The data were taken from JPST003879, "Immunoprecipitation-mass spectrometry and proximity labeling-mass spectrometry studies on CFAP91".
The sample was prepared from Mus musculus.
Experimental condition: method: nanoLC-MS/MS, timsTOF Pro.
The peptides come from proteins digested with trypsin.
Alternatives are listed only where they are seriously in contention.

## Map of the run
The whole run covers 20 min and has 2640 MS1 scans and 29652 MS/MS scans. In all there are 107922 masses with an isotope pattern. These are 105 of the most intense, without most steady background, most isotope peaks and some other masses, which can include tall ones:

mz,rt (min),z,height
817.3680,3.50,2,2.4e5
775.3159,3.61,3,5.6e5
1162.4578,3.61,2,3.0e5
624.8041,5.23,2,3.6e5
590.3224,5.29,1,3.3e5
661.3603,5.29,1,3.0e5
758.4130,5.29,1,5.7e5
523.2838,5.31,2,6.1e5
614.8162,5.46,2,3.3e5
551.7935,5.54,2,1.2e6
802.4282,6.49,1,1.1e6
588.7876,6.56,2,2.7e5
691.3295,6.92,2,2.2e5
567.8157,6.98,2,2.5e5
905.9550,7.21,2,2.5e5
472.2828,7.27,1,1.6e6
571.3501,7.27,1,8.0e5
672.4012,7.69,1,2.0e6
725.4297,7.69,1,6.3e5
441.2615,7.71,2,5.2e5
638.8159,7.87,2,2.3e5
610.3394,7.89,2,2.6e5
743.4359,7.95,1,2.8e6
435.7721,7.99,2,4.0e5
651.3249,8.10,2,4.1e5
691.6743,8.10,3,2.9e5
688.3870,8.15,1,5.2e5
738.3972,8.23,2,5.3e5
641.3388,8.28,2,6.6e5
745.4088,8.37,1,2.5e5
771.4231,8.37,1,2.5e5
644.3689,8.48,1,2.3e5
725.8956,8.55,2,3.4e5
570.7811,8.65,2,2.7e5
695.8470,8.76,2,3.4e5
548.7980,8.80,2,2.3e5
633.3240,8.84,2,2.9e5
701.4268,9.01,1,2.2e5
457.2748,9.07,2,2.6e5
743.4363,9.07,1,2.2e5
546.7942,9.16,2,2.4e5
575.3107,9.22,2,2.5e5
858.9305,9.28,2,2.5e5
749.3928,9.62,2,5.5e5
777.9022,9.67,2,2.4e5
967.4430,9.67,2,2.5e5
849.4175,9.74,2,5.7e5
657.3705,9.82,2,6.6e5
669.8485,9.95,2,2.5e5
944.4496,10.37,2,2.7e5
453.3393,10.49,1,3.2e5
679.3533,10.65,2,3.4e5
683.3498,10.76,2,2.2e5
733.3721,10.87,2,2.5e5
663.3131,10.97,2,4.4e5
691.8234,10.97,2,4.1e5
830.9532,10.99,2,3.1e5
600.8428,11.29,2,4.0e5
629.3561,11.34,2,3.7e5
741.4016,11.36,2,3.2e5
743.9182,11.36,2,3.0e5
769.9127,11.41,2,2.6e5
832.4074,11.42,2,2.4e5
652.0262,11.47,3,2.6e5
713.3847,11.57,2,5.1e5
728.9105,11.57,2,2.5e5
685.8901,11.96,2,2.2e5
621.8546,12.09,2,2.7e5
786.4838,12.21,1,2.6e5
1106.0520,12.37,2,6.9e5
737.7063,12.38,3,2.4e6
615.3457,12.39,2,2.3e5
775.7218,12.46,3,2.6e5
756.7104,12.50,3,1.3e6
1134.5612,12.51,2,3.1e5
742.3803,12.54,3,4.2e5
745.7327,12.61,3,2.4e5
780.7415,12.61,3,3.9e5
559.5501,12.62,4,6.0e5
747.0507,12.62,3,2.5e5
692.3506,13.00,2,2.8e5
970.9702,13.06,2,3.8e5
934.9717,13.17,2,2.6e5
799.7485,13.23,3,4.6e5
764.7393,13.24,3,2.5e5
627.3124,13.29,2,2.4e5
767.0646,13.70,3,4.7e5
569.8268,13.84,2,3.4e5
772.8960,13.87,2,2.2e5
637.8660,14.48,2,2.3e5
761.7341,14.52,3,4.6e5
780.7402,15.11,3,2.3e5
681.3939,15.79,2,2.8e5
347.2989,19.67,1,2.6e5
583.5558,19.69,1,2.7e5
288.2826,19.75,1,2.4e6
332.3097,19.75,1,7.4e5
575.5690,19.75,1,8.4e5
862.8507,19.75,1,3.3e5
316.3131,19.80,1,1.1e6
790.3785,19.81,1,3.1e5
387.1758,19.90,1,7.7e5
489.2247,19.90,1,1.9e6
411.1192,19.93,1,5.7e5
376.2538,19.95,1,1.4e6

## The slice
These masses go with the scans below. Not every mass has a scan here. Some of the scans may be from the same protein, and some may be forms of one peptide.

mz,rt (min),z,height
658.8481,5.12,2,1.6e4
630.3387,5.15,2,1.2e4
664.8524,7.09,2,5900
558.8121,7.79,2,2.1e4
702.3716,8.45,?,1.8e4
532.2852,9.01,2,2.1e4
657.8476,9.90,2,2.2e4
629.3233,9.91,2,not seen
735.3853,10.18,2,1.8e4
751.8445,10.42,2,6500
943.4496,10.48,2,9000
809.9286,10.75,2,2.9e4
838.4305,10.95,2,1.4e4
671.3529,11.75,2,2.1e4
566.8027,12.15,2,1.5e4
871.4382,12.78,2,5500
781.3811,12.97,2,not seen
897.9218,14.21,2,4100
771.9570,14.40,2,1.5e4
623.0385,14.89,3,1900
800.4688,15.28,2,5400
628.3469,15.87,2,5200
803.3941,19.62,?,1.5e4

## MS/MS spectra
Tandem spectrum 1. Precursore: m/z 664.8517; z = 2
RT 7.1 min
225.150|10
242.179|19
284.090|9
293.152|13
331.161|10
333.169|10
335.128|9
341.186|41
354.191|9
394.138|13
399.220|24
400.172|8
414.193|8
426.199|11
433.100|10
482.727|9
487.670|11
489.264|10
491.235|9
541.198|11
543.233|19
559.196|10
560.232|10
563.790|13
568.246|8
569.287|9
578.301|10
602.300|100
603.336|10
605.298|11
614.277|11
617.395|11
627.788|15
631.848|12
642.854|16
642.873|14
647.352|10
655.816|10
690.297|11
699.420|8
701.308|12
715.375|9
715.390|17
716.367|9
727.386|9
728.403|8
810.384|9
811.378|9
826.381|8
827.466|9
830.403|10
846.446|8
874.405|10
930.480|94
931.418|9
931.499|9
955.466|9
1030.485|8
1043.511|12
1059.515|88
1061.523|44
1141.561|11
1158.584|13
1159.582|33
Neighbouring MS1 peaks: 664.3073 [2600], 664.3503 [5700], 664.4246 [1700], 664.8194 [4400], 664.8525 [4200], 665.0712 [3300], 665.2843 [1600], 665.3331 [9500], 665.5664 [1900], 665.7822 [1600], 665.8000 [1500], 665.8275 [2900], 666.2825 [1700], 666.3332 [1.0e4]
Suggested sequence: (cam)-IVESQINFHGK (confidence 90%)
What each peak is: 341.186 y3, 399.220 b3, 602.300 y5, 715.390 y6, 727.386 b6, 930.480 y8, 1059.515 y9, 1141.561 y10-NH3, 1158.584 y10

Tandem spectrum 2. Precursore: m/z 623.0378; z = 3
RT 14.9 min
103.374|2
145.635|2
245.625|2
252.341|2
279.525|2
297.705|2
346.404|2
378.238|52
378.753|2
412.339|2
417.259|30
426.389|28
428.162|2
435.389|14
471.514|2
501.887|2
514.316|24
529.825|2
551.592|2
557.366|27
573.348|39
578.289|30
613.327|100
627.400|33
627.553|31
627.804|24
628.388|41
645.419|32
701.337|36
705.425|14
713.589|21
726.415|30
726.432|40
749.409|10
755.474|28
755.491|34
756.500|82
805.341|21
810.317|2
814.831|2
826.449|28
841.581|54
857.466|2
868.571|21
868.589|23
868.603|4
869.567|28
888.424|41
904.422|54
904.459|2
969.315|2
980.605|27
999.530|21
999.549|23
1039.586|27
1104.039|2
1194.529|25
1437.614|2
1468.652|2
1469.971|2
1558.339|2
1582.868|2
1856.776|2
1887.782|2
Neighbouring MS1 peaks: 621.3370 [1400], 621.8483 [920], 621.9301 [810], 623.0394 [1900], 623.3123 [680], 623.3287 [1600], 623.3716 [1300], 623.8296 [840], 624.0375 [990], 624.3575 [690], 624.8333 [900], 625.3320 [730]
Suggested sequence: FRLPLKLIC(cam)LPGQPSK (confidence 90%)
What each peak is: 417.259 b3, 514.316 b4, 613.327 y6, 627.400 b5, 726.415 y7, 755.491 b6, 868.571 b7, 999.530 y9

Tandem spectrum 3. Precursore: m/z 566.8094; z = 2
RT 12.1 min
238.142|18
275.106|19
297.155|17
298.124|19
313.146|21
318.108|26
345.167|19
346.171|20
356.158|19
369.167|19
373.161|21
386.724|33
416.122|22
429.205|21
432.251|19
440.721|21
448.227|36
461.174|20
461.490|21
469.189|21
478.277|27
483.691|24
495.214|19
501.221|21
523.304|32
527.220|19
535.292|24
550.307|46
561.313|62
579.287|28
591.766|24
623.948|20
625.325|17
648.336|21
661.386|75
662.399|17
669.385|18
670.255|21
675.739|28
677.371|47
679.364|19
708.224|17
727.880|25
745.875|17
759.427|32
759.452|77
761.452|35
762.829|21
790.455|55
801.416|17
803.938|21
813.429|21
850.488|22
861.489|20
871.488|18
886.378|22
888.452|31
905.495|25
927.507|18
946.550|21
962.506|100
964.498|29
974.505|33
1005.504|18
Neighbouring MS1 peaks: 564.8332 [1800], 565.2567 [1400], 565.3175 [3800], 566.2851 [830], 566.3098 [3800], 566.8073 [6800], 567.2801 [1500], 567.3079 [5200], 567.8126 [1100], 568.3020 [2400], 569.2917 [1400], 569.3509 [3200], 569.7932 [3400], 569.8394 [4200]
Suggested sequence: (cam)-IGDLQAFVGR (confidence 40%)
What each peak is: 478.277 y4, 677.371 y6, 790.455 y7, 888.452 y8-NH3, 905.495 y8, 962.506 y9

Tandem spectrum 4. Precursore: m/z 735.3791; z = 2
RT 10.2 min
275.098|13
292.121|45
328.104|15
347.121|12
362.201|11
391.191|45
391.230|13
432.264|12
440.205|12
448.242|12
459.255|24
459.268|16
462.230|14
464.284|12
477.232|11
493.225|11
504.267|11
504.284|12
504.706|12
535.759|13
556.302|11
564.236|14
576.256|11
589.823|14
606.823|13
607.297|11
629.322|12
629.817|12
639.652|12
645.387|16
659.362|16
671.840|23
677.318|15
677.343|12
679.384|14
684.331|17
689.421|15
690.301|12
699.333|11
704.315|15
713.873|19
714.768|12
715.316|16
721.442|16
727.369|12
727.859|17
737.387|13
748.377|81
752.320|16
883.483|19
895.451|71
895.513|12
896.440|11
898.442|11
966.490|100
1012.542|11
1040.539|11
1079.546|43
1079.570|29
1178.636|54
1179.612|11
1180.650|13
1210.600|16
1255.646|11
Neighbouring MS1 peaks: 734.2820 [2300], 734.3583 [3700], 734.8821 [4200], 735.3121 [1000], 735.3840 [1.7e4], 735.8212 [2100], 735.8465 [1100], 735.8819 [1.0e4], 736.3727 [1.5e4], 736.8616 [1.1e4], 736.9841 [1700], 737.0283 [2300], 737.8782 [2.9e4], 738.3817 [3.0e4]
Suggested sequence: YQVLAFATDADKK (confidence 99%)
What each peak is: 275.098 b2-NH3, 391.191 b3, 504.284 b4, 589.823 y11++, 677.343 y6, 748.377 y7, 895.451 y8, 966.490 y9, 1079.570 y10, 1178.636 y11

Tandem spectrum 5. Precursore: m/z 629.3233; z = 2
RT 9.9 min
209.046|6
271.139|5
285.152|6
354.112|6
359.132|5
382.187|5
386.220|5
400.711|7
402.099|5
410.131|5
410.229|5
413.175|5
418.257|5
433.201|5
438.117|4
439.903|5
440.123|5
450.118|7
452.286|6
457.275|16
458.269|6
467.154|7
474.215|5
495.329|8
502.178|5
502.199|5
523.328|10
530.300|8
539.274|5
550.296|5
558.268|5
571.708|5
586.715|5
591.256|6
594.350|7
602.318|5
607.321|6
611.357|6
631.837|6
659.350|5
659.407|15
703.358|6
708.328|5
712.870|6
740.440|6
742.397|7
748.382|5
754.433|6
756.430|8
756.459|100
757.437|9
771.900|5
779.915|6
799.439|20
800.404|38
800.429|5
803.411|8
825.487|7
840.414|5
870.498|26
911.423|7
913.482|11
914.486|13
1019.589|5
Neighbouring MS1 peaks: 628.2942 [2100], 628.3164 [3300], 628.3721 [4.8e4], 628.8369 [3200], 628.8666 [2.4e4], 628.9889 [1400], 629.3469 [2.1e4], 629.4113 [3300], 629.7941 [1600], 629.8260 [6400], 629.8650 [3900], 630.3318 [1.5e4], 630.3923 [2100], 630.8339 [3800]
Suggested sequence: GSNENPLQALSK (confidence 90%)
What each peak is: 523.328 internal PLQAL, 659.407 y6, 756.459 y7, 870.498 y8, 911.423 b9

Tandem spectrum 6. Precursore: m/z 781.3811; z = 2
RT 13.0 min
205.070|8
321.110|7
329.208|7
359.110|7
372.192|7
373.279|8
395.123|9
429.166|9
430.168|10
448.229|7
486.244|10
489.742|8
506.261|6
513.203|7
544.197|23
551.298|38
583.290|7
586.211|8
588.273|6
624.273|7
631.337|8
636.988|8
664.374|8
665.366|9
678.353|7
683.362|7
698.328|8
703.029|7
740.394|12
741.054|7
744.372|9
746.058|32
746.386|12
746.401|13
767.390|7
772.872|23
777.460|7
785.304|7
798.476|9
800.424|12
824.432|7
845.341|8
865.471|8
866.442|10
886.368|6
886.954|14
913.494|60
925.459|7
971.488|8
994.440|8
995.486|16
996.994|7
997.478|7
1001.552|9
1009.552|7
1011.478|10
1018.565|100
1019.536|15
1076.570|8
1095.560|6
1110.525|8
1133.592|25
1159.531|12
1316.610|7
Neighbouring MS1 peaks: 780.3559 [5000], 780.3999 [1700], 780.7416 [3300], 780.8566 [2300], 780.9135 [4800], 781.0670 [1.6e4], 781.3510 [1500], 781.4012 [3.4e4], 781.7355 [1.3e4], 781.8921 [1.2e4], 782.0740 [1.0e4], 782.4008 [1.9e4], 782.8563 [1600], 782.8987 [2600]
Suggested sequence: GQNEDPGSLLTQFR (confidence 90%)
What each peak is: 429.166 b4, 544.197 b5, 551.298 y4, 664.374 y5, 772.872 prec-NH3++, 777.460 y6, 785.304 b8, 994.440 b10-NH3, 1001.552 y9-NH3, 1011.478 b10, 1018.565 y9, 1133.592 y10

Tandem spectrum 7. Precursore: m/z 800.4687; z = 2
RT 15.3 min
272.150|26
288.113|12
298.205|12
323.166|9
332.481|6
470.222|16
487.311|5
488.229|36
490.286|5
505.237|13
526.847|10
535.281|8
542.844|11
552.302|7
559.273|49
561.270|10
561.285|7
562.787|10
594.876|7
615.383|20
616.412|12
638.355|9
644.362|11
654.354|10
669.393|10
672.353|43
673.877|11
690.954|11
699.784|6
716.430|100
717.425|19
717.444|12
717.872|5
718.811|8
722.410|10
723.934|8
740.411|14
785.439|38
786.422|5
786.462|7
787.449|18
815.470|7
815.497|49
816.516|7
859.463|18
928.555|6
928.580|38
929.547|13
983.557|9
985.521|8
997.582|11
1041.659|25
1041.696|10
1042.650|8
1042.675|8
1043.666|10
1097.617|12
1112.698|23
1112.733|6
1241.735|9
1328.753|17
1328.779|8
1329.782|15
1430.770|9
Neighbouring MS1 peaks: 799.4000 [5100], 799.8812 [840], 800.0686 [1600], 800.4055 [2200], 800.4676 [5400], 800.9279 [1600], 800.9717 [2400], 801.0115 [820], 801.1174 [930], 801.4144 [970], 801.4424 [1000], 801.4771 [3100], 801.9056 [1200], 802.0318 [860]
Suggested sequence: (cam)-ITSEALLVTQQLVK (confidence 75%)
What each peak is: 470.222 b4-H2O, 488.229 b4, 559.273 b5, 615.383 y5, 644.362 a6, 654.354 b6-H2O, 672.353 b6, 716.430 y6, 785.439 b7, 815.497 y7, 928.580 y8, 1041.659 y9, 1112.698 y10, 1241.735 y11, 1328.779 y12

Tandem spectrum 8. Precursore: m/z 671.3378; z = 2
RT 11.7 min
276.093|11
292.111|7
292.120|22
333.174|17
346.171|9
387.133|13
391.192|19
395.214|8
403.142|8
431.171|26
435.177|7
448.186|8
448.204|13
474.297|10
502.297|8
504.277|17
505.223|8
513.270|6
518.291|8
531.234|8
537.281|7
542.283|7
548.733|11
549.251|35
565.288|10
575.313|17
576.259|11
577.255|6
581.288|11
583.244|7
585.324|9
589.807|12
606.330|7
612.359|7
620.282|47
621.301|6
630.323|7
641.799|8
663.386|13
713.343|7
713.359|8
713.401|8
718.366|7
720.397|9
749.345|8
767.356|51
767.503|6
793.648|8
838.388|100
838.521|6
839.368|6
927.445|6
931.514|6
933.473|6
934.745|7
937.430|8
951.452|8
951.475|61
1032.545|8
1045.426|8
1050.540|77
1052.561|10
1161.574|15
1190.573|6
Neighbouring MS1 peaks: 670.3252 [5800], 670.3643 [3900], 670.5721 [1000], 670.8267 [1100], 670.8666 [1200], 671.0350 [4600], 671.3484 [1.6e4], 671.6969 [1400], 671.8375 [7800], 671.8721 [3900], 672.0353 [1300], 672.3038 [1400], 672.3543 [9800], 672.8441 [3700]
Compared with scan 4, the neutral mass is about 128.08 Da lighter. Recurring here: scan 4's b3 and b4. Moved by the same mass: scan 4's y6 to 549.251 (y5 here), y7 to 620.282 (y6 here), y8 to 767.356 (y7 here), y9 to 838.388 (y8 here), y10 to 951.475 (y9 here).
Suggested sequence: YQVLAFATDADK (confidence 99%)
What each peak is: 333.174 y3, 391.192 b3, 403.142 internal TDAD, 431.171 y4-NH3, 448.204 y4, 504.277 b4, 531.234 y5-H2O, 549.251 y5, 575.313 b5, 581.288 y11-NH3++, 589.807 y11++, 620.282 y6, 749.345 y7-H2O, 767.356 y7, 838.388 y8, 933.473 y9-H2O, 951.475 y9, 1032.545 y10-H2O, 1050.540 y10, 1161.574 y11-NH3

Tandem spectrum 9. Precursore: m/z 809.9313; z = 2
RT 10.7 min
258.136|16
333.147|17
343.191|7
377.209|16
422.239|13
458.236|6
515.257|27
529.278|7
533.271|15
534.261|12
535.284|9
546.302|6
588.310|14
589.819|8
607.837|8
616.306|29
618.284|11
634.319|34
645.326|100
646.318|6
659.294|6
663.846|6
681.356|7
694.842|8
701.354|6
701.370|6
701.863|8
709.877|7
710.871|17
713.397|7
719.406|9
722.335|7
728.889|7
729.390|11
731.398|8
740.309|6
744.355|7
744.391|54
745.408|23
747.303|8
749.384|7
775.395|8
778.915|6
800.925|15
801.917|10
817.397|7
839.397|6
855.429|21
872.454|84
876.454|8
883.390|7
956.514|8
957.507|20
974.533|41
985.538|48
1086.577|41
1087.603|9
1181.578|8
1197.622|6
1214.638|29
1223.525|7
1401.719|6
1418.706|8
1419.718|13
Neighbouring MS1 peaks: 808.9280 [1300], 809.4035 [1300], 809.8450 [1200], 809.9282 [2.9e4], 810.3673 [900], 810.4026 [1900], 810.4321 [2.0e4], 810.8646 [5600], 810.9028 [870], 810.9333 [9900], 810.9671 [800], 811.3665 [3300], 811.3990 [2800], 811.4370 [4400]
Suggested sequence: SLGFQTIQVGNQQAK (confidence 99%)
What each peak is: 515.257 b5-H2O, 533.271 b5, 535.284 y10-NH3++, 588.310 y5, 607.837 y11++, 616.306 b6-H2O, 634.319 b6, 645.326 y6, 681.356 y12++, 701.354 y13-NH3++, 709.877 y13++, 729.390 b7-H2O, 744.391 y7, 800.925 prec-H2O++, 855.429 y8-NH3, 872.454 y8, 956.514 b9-H2O, 957.507 b9-NH3, 974.533 b9, 985.538 y9, 1086.577 y10, 1197.622 y11-NH3, 1214.638 y11, 1401.719 b13

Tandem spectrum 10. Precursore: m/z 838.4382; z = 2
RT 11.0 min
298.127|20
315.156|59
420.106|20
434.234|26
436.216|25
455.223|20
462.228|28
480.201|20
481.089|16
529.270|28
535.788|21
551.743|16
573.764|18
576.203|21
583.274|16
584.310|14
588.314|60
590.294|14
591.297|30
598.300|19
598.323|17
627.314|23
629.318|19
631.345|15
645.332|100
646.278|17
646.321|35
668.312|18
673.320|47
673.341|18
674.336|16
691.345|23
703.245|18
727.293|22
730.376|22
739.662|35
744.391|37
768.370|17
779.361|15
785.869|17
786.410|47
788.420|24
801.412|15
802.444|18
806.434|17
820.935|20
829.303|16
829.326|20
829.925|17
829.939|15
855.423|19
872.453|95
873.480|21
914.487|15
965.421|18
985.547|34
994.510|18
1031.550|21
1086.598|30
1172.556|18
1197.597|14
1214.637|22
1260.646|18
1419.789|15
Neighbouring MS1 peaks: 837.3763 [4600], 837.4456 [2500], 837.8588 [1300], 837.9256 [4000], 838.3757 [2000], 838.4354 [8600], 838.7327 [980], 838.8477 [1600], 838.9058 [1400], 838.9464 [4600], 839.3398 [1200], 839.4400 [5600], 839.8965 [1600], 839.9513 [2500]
Relative to scan 9, this peptide measures about 57.01 Da heavier. Recurring here: that scan's y5, y6, y7, y8, y9, y10 and y11. Shifted by that mass: scan 9's b5 to 590.294, b6 to 691.345, b9 to 1031.550.
Suggested sequence: (cam)-SLGFQTIQVGNQQAK (confidence 70%)
What each peak is: 462.228 b4, 588.314 y5, 590.294 b5, 645.332 y6, 673.320 b6-H2O, 691.345 b6, 744.391 y7, 786.410 b7-H2O, 829.925 prec-NH3++, 855.423 y8-NH3, 872.453 y8, 914.487 b8-H2O, 985.547 y9, 1031.550 b9, 1086.598 y10, 1214.637 y11

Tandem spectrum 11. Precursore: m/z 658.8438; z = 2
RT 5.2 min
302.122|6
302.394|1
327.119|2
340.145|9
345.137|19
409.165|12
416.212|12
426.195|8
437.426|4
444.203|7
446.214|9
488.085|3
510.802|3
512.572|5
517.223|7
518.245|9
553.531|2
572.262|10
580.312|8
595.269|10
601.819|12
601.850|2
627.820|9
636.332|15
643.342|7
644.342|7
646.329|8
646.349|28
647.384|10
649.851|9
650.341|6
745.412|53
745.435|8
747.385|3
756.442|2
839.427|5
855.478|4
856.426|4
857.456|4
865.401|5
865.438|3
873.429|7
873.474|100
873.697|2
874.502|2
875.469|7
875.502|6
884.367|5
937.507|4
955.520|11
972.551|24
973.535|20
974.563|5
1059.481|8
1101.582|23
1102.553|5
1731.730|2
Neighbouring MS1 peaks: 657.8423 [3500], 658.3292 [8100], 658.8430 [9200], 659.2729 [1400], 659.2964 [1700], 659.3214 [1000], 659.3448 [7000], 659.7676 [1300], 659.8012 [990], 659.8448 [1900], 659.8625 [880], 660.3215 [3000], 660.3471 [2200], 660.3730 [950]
Suggested sequence: (cam)-GTEVQVDDIKR (confidence 85%)
What each peak is: 345.137 b3, 416.212 a4, 426.195 b4-H2O, 444.203 b4, 572.262 b5, 601.819 y10++, 646.349 y5, 745.412 y6, 855.478 y7-H2O, 873.474 y7, 884.367 b8-NH3, 955.520 y8-NH3, 972.551 y8, 1101.582 y9

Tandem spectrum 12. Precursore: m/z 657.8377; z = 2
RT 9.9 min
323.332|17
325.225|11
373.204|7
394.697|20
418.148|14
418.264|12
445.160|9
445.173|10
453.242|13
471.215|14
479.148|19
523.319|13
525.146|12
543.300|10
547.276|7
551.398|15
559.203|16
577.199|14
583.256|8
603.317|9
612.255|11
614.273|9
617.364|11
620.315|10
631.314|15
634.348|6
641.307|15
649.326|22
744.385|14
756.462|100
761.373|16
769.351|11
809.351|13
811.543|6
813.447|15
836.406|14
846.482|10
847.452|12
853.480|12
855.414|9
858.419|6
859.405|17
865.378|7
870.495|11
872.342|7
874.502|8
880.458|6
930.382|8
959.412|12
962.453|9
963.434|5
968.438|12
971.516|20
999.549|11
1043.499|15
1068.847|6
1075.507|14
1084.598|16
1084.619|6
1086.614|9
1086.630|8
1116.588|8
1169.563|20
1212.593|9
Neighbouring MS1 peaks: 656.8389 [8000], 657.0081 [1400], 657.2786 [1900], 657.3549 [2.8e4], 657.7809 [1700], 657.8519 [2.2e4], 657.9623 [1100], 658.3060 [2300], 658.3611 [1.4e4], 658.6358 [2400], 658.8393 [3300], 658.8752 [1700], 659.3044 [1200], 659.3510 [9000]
Against scan 5, this peptide measures about 57.03 Da heavier. Shared peaks include that scan's y7 and y8. Shifted by that mass: that scan's b9 to 968.438.
Suggested sequence: (cam)-GSNENPLQALSK (confidence 70%)
What each peak is: 418.264 y4, 445.173 b4, 453.242 internal NPLQ, 523.319 internal PLQAL, 559.203 b5, 649.326 prec-NH3++, 756.462 y7, 769.351 b7, 853.480 y8-NH3, 870.495 y8, 968.438 b9, 999.549 y9

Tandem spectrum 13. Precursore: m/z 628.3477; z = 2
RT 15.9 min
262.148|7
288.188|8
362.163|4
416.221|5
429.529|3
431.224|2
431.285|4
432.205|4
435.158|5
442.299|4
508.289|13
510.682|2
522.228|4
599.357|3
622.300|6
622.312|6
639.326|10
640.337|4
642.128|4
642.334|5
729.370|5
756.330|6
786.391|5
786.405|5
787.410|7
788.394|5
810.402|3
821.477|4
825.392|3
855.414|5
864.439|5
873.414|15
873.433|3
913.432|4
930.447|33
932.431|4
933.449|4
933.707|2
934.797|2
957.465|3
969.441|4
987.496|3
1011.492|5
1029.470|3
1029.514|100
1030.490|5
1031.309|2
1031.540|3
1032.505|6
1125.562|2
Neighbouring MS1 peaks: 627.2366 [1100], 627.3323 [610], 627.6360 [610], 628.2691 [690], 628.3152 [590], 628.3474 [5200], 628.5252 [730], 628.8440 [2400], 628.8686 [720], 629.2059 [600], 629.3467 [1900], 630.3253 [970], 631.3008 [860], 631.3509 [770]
Suggested sequence: IIVGSFMGYLR (confidence 99%)
What each peak is: 508.289 y4, 599.357 b6-H2O, 622.300 y5-NH3, 639.326 y5, 786.391 y6, 787.410 b8-H2O, 855.414 y7-H2O, 873.433 y7, 930.447 y8, 1029.514 y9, 1125.562 y10-NH3

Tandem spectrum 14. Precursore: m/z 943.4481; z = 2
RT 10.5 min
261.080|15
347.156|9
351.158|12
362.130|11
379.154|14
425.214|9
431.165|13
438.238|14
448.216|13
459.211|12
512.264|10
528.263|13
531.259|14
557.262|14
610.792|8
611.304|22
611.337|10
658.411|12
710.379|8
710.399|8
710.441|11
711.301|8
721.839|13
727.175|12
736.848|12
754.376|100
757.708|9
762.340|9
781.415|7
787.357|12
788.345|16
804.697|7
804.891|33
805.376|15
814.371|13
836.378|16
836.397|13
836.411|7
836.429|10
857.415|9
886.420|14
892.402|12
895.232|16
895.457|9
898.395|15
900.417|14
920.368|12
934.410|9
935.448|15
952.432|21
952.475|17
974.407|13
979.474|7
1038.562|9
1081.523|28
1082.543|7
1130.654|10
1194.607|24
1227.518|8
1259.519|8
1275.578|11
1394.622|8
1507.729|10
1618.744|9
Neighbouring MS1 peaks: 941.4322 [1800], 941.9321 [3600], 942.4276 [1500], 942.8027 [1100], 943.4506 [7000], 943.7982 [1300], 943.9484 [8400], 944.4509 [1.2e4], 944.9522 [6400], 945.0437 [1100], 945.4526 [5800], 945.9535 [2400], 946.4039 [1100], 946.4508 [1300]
Suggested sequence: NYTPSELEGNAVVSYSR (confidence 99%)
What each peak is: 351.158 a3, 362.130 b3-NH3, 379.154 b3, 425.214 y3, 611.304 y5, 710.379 y6, 754.376 y14++, 781.415 y7, 787.357 b7-H2O, 788.345 b7-NH3, 804.891 y15++, 805.376 b7, 886.420 y16++, 895.457 y8, 934.410 b8, 935.448 y9-NH3, 952.475 y9, 974.407 b9-NH3, 1081.523 y10, 1194.607 y11, 1275.578 b12, 1507.729 y14

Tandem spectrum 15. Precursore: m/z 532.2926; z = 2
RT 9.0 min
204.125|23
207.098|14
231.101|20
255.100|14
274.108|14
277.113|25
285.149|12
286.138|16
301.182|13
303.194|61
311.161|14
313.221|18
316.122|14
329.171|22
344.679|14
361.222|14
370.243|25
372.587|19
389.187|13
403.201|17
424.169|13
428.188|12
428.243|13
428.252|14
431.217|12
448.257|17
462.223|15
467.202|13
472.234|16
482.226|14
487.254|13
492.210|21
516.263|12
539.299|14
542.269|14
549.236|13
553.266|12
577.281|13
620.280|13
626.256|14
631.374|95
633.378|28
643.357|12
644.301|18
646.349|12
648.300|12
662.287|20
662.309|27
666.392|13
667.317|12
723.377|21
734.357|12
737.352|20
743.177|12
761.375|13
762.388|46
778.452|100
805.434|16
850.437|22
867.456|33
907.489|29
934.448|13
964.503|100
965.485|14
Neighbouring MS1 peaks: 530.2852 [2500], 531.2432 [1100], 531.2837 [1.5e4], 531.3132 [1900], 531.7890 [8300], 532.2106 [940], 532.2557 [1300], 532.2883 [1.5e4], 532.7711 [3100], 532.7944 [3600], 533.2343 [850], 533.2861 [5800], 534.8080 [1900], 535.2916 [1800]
Suggested sequence: VGEFSGALVGK (confidence 99%)
What each peak is: 286.138 b3, 631.374 y7, 648.300 b7, 761.375 b8, 778.452 y8, 907.489 y9, 964.503 y10

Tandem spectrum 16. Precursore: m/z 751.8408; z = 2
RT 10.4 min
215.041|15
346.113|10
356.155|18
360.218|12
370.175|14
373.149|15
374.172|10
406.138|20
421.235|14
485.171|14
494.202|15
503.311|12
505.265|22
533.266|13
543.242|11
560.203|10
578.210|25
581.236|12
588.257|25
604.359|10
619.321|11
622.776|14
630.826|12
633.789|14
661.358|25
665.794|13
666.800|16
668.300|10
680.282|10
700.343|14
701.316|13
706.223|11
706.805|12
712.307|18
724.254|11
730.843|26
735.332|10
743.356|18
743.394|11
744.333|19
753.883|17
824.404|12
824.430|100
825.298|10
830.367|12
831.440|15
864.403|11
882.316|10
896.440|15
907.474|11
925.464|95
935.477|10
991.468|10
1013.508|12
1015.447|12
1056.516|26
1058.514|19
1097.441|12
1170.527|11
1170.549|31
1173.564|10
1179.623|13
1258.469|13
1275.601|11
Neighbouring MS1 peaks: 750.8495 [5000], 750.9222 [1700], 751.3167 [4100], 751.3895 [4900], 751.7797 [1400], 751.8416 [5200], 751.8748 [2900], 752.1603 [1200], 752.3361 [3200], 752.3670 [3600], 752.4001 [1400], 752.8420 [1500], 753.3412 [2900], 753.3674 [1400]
Suggested sequence: TAC(cam)NMTYGPFGGVK (confidence 99%)
What each peak is: 346.113 internal AC(cam)N, 360.218 y4, 560.203 b5-H2O, 578.210 b5, 661.358 y7, 665.794 y12++, 701.316 y13++, 824.430 y8, 825.298 b7-NH3, 882.316 b8-NH3, 907.474 y9-H2O, 925.464 y9, 1056.516 y10, 1170.549 y11

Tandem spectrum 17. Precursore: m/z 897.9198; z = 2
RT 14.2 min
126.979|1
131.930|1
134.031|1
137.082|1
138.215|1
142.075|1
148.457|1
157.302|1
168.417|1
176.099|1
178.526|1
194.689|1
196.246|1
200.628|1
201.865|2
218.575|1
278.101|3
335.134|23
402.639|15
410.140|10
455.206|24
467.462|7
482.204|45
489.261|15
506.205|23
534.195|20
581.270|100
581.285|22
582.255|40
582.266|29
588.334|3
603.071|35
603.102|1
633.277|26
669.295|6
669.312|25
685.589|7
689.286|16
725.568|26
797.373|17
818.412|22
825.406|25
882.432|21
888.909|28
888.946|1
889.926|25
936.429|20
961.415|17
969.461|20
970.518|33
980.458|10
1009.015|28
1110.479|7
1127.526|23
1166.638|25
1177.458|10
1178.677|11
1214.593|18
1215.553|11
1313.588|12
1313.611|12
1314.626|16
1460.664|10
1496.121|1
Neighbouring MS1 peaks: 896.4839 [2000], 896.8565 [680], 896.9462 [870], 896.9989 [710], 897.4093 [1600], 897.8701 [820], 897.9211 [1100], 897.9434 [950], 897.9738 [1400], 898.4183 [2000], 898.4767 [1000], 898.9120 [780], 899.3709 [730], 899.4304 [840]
Suggested sequence: (cam)-GYGFVSFYNDVDVQK (confidence 75%)
What each peak is: 335.134 b3, 482.204 b4, 489.261 y4, 581.270 b5, 588.334 y5, 797.373 b7-H2O, 888.909 prec-H2O++, 980.458 y8, 1127.526 y9, 1313.611 y11

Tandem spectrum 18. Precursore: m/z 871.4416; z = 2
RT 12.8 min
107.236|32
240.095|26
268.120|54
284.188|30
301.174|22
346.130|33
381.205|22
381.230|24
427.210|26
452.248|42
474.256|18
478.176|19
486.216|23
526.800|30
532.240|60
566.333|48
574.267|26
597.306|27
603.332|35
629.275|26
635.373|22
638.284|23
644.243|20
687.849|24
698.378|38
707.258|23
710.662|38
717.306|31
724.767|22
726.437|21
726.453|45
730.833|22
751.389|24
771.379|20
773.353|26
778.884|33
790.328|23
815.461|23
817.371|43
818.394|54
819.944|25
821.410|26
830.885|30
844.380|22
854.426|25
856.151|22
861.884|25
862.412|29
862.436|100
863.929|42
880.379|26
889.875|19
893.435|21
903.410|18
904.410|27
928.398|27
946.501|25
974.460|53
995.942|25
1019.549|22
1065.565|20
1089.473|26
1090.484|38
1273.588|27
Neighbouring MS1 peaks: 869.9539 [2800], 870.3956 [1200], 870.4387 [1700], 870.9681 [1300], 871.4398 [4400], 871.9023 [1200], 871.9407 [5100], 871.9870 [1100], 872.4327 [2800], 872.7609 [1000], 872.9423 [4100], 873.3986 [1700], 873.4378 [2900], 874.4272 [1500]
Suggested sequence: (cam)-QVIALADAIEENQDR (confidence 65%)
What each peak is: 381.205 b3-NH3, 452.248 b4-NH3, 486.216 internal IEEN, 532.240 y4, 635.373 b6-H2O, 751.389 b7-NH3, 778.884 y14++, 790.328 y6, 862.436 prec-H2O++, 903.410 y7, 974.460 y8, 1089.473 y9, 1273.588 y11

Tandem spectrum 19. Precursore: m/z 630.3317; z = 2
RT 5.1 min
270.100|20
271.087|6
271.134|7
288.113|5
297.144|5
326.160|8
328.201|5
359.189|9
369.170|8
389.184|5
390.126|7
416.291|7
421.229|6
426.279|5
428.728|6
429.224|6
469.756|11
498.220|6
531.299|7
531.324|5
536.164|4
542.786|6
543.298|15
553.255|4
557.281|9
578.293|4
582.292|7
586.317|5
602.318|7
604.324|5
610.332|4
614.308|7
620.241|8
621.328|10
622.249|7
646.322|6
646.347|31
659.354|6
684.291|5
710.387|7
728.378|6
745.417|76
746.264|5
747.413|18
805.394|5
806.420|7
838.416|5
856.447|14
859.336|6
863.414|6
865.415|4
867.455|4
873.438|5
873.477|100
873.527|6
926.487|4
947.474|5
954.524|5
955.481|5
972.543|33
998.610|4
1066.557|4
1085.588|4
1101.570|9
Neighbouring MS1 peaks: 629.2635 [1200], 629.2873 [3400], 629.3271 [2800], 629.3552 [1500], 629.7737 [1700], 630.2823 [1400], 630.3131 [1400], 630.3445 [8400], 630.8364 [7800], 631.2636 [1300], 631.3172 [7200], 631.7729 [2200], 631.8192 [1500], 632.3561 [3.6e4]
Relative to scan 11, this peptide measures about 57.02 Da lighter. Recurring here: that scan's y5, y6, y7, y8 and y9. Moved by the same mass: that scan's b3 to 288.113.
Suggested sequence: GTEVQVDDIKR (confidence 99%)
What each peak is: 288.113 b3, 369.170 b4-H2O, 416.291 y3, 428.728 y7-NH3++, 498.220 b5-NH3, 531.324 y4, 542.786 y9-NH3++, 586.317 a6, 614.308 b6, 621.328 prec-H2O++, 646.347 y5, 728.378 y6-NH3, 745.417 y6, 856.447 y7-NH3, 873.477 y7, 954.524 y8-H2O, 972.543 y8, 1101.570 y9

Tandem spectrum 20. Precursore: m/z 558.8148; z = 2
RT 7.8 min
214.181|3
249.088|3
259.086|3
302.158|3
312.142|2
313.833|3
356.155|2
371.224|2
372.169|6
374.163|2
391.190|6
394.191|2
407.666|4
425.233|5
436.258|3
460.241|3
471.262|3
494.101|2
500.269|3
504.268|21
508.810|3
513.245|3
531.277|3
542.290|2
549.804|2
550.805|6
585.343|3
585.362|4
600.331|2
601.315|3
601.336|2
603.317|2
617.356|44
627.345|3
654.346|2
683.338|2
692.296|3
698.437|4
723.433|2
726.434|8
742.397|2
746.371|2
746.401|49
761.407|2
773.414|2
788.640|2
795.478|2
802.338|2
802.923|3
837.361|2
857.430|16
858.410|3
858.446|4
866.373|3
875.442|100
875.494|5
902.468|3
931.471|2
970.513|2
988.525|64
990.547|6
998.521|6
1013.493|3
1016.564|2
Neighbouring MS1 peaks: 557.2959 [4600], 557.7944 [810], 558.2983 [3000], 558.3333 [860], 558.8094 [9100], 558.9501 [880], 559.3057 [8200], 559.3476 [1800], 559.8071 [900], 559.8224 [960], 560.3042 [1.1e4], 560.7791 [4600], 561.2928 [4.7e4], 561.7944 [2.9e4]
Suggested sequence: KLEELLSER (confidence 99%)
What each peak is: 371.224 b3, 374.163 y3-NH3, 391.190 y3, 500.269 b4, 504.268 y4, 549.804 prec-H2O++, 600.331 y5-NH3, 617.356 y5, 698.437 a6, 726.434 b6, 746.401 y6, 857.430 y7-H2O, 858.410 y7-NH3, 875.442 y7, 970.513 y8-H2O, 988.525 y8

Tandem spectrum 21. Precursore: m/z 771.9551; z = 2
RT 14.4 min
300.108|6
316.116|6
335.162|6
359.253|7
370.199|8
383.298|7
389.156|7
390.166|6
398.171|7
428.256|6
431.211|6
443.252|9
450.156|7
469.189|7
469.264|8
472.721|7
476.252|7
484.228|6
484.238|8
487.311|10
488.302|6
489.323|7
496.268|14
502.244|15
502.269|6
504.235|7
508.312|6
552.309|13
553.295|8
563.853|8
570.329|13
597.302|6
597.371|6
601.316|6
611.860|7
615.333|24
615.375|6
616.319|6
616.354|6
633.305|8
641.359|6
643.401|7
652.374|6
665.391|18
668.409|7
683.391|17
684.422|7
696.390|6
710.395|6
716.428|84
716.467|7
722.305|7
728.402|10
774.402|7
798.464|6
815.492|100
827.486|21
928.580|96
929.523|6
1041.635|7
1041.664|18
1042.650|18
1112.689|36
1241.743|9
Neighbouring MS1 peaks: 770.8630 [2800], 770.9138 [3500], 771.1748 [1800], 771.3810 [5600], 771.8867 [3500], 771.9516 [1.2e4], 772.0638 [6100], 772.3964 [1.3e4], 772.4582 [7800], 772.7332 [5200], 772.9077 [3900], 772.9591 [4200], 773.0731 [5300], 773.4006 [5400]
Suggested sequence: ITSEALLVTQQLVK (confidence 99%)
What each peak is: 431.211 b4, 484.238 b5-H2O, 502.244 b5, 615.333 b6, 615.375 y5, 716.428 y6, 798.464 y7-NH3, 815.492 y7, 827.486 b8, 928.580 y8, 1041.664 y9, 1112.689 y10, 1241.743 y11

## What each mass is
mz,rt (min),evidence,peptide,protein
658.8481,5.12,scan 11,(cam)-GTEVQVDDIKR,Ruvbl2
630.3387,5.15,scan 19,GTEVQVDDIKR,Ruvbl2
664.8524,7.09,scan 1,(cam)-IVESQINFHGK,Dazl
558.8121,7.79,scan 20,KLEELLSER,Bbs9
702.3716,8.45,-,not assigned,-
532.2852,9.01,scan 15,VGEFSGALVGK,Txndc2
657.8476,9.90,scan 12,(cam)-GSNENPLQALSK (uncertain),"Txndc2, if the peptide is right"
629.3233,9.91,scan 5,GSNENPLQALSK,Txndc2
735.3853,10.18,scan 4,YQVLAFATDADKK,Bbs9
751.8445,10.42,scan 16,TAC(cam)NMTYGPFGGVK,Bbs9
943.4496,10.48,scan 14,NYTPSELEGNAVVSYSR,Bbs9
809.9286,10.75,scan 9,SLGFQTIQVGNQQAK,Catip
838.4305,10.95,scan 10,(cam)-SLGFQTIQVGNQQAK (uncertain),"Catip, if the peptide is right"
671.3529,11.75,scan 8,YQVLAFATDADK,Bbs9
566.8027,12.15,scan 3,(cam)-IGDLQAFVGR (only a guess),"Slc3a2, if the peptide is right"
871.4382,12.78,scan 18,(cam)-QVIALADAIEENQDR (uncertain),"Bbs9, if the peptide is right"
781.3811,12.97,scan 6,GQNEDPGSLLTQFR,Slc3a2
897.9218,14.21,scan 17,(cam)-GYGFVSFYNDVDVQK (uncertain),"Dazl, if the peptide is right"
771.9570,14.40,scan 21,ITSEALLVTQQLVK,Cand1
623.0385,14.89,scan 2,FRLPLKLIC(cam)LPGQPSK,Bbs9
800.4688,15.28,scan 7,(cam)-ITSEALLVTQQLVK (uncertain),"Cand1, if the peptide is right"
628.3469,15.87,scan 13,IIVGSFMGYLR,Bbs9
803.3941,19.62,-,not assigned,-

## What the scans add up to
- Scans 2, 4, 8, 13, 14, 16 and 20: 7 peptides of Protein PTHB1 (Bbs9, Q811G0). These scans cover residues 40-50, 134-147, 207-219, 493-509, 526-541 and 660-668 of its 885 residues. Scan 18 may belong here too.
- Scans 5 and 15: 2 peptides of Thioredoxin domain-containing protein 2 (Txndc2, Q6P902). These scans cover residues 13-24 and 496-506 of its 515 residues. Scan 12 may belong here too.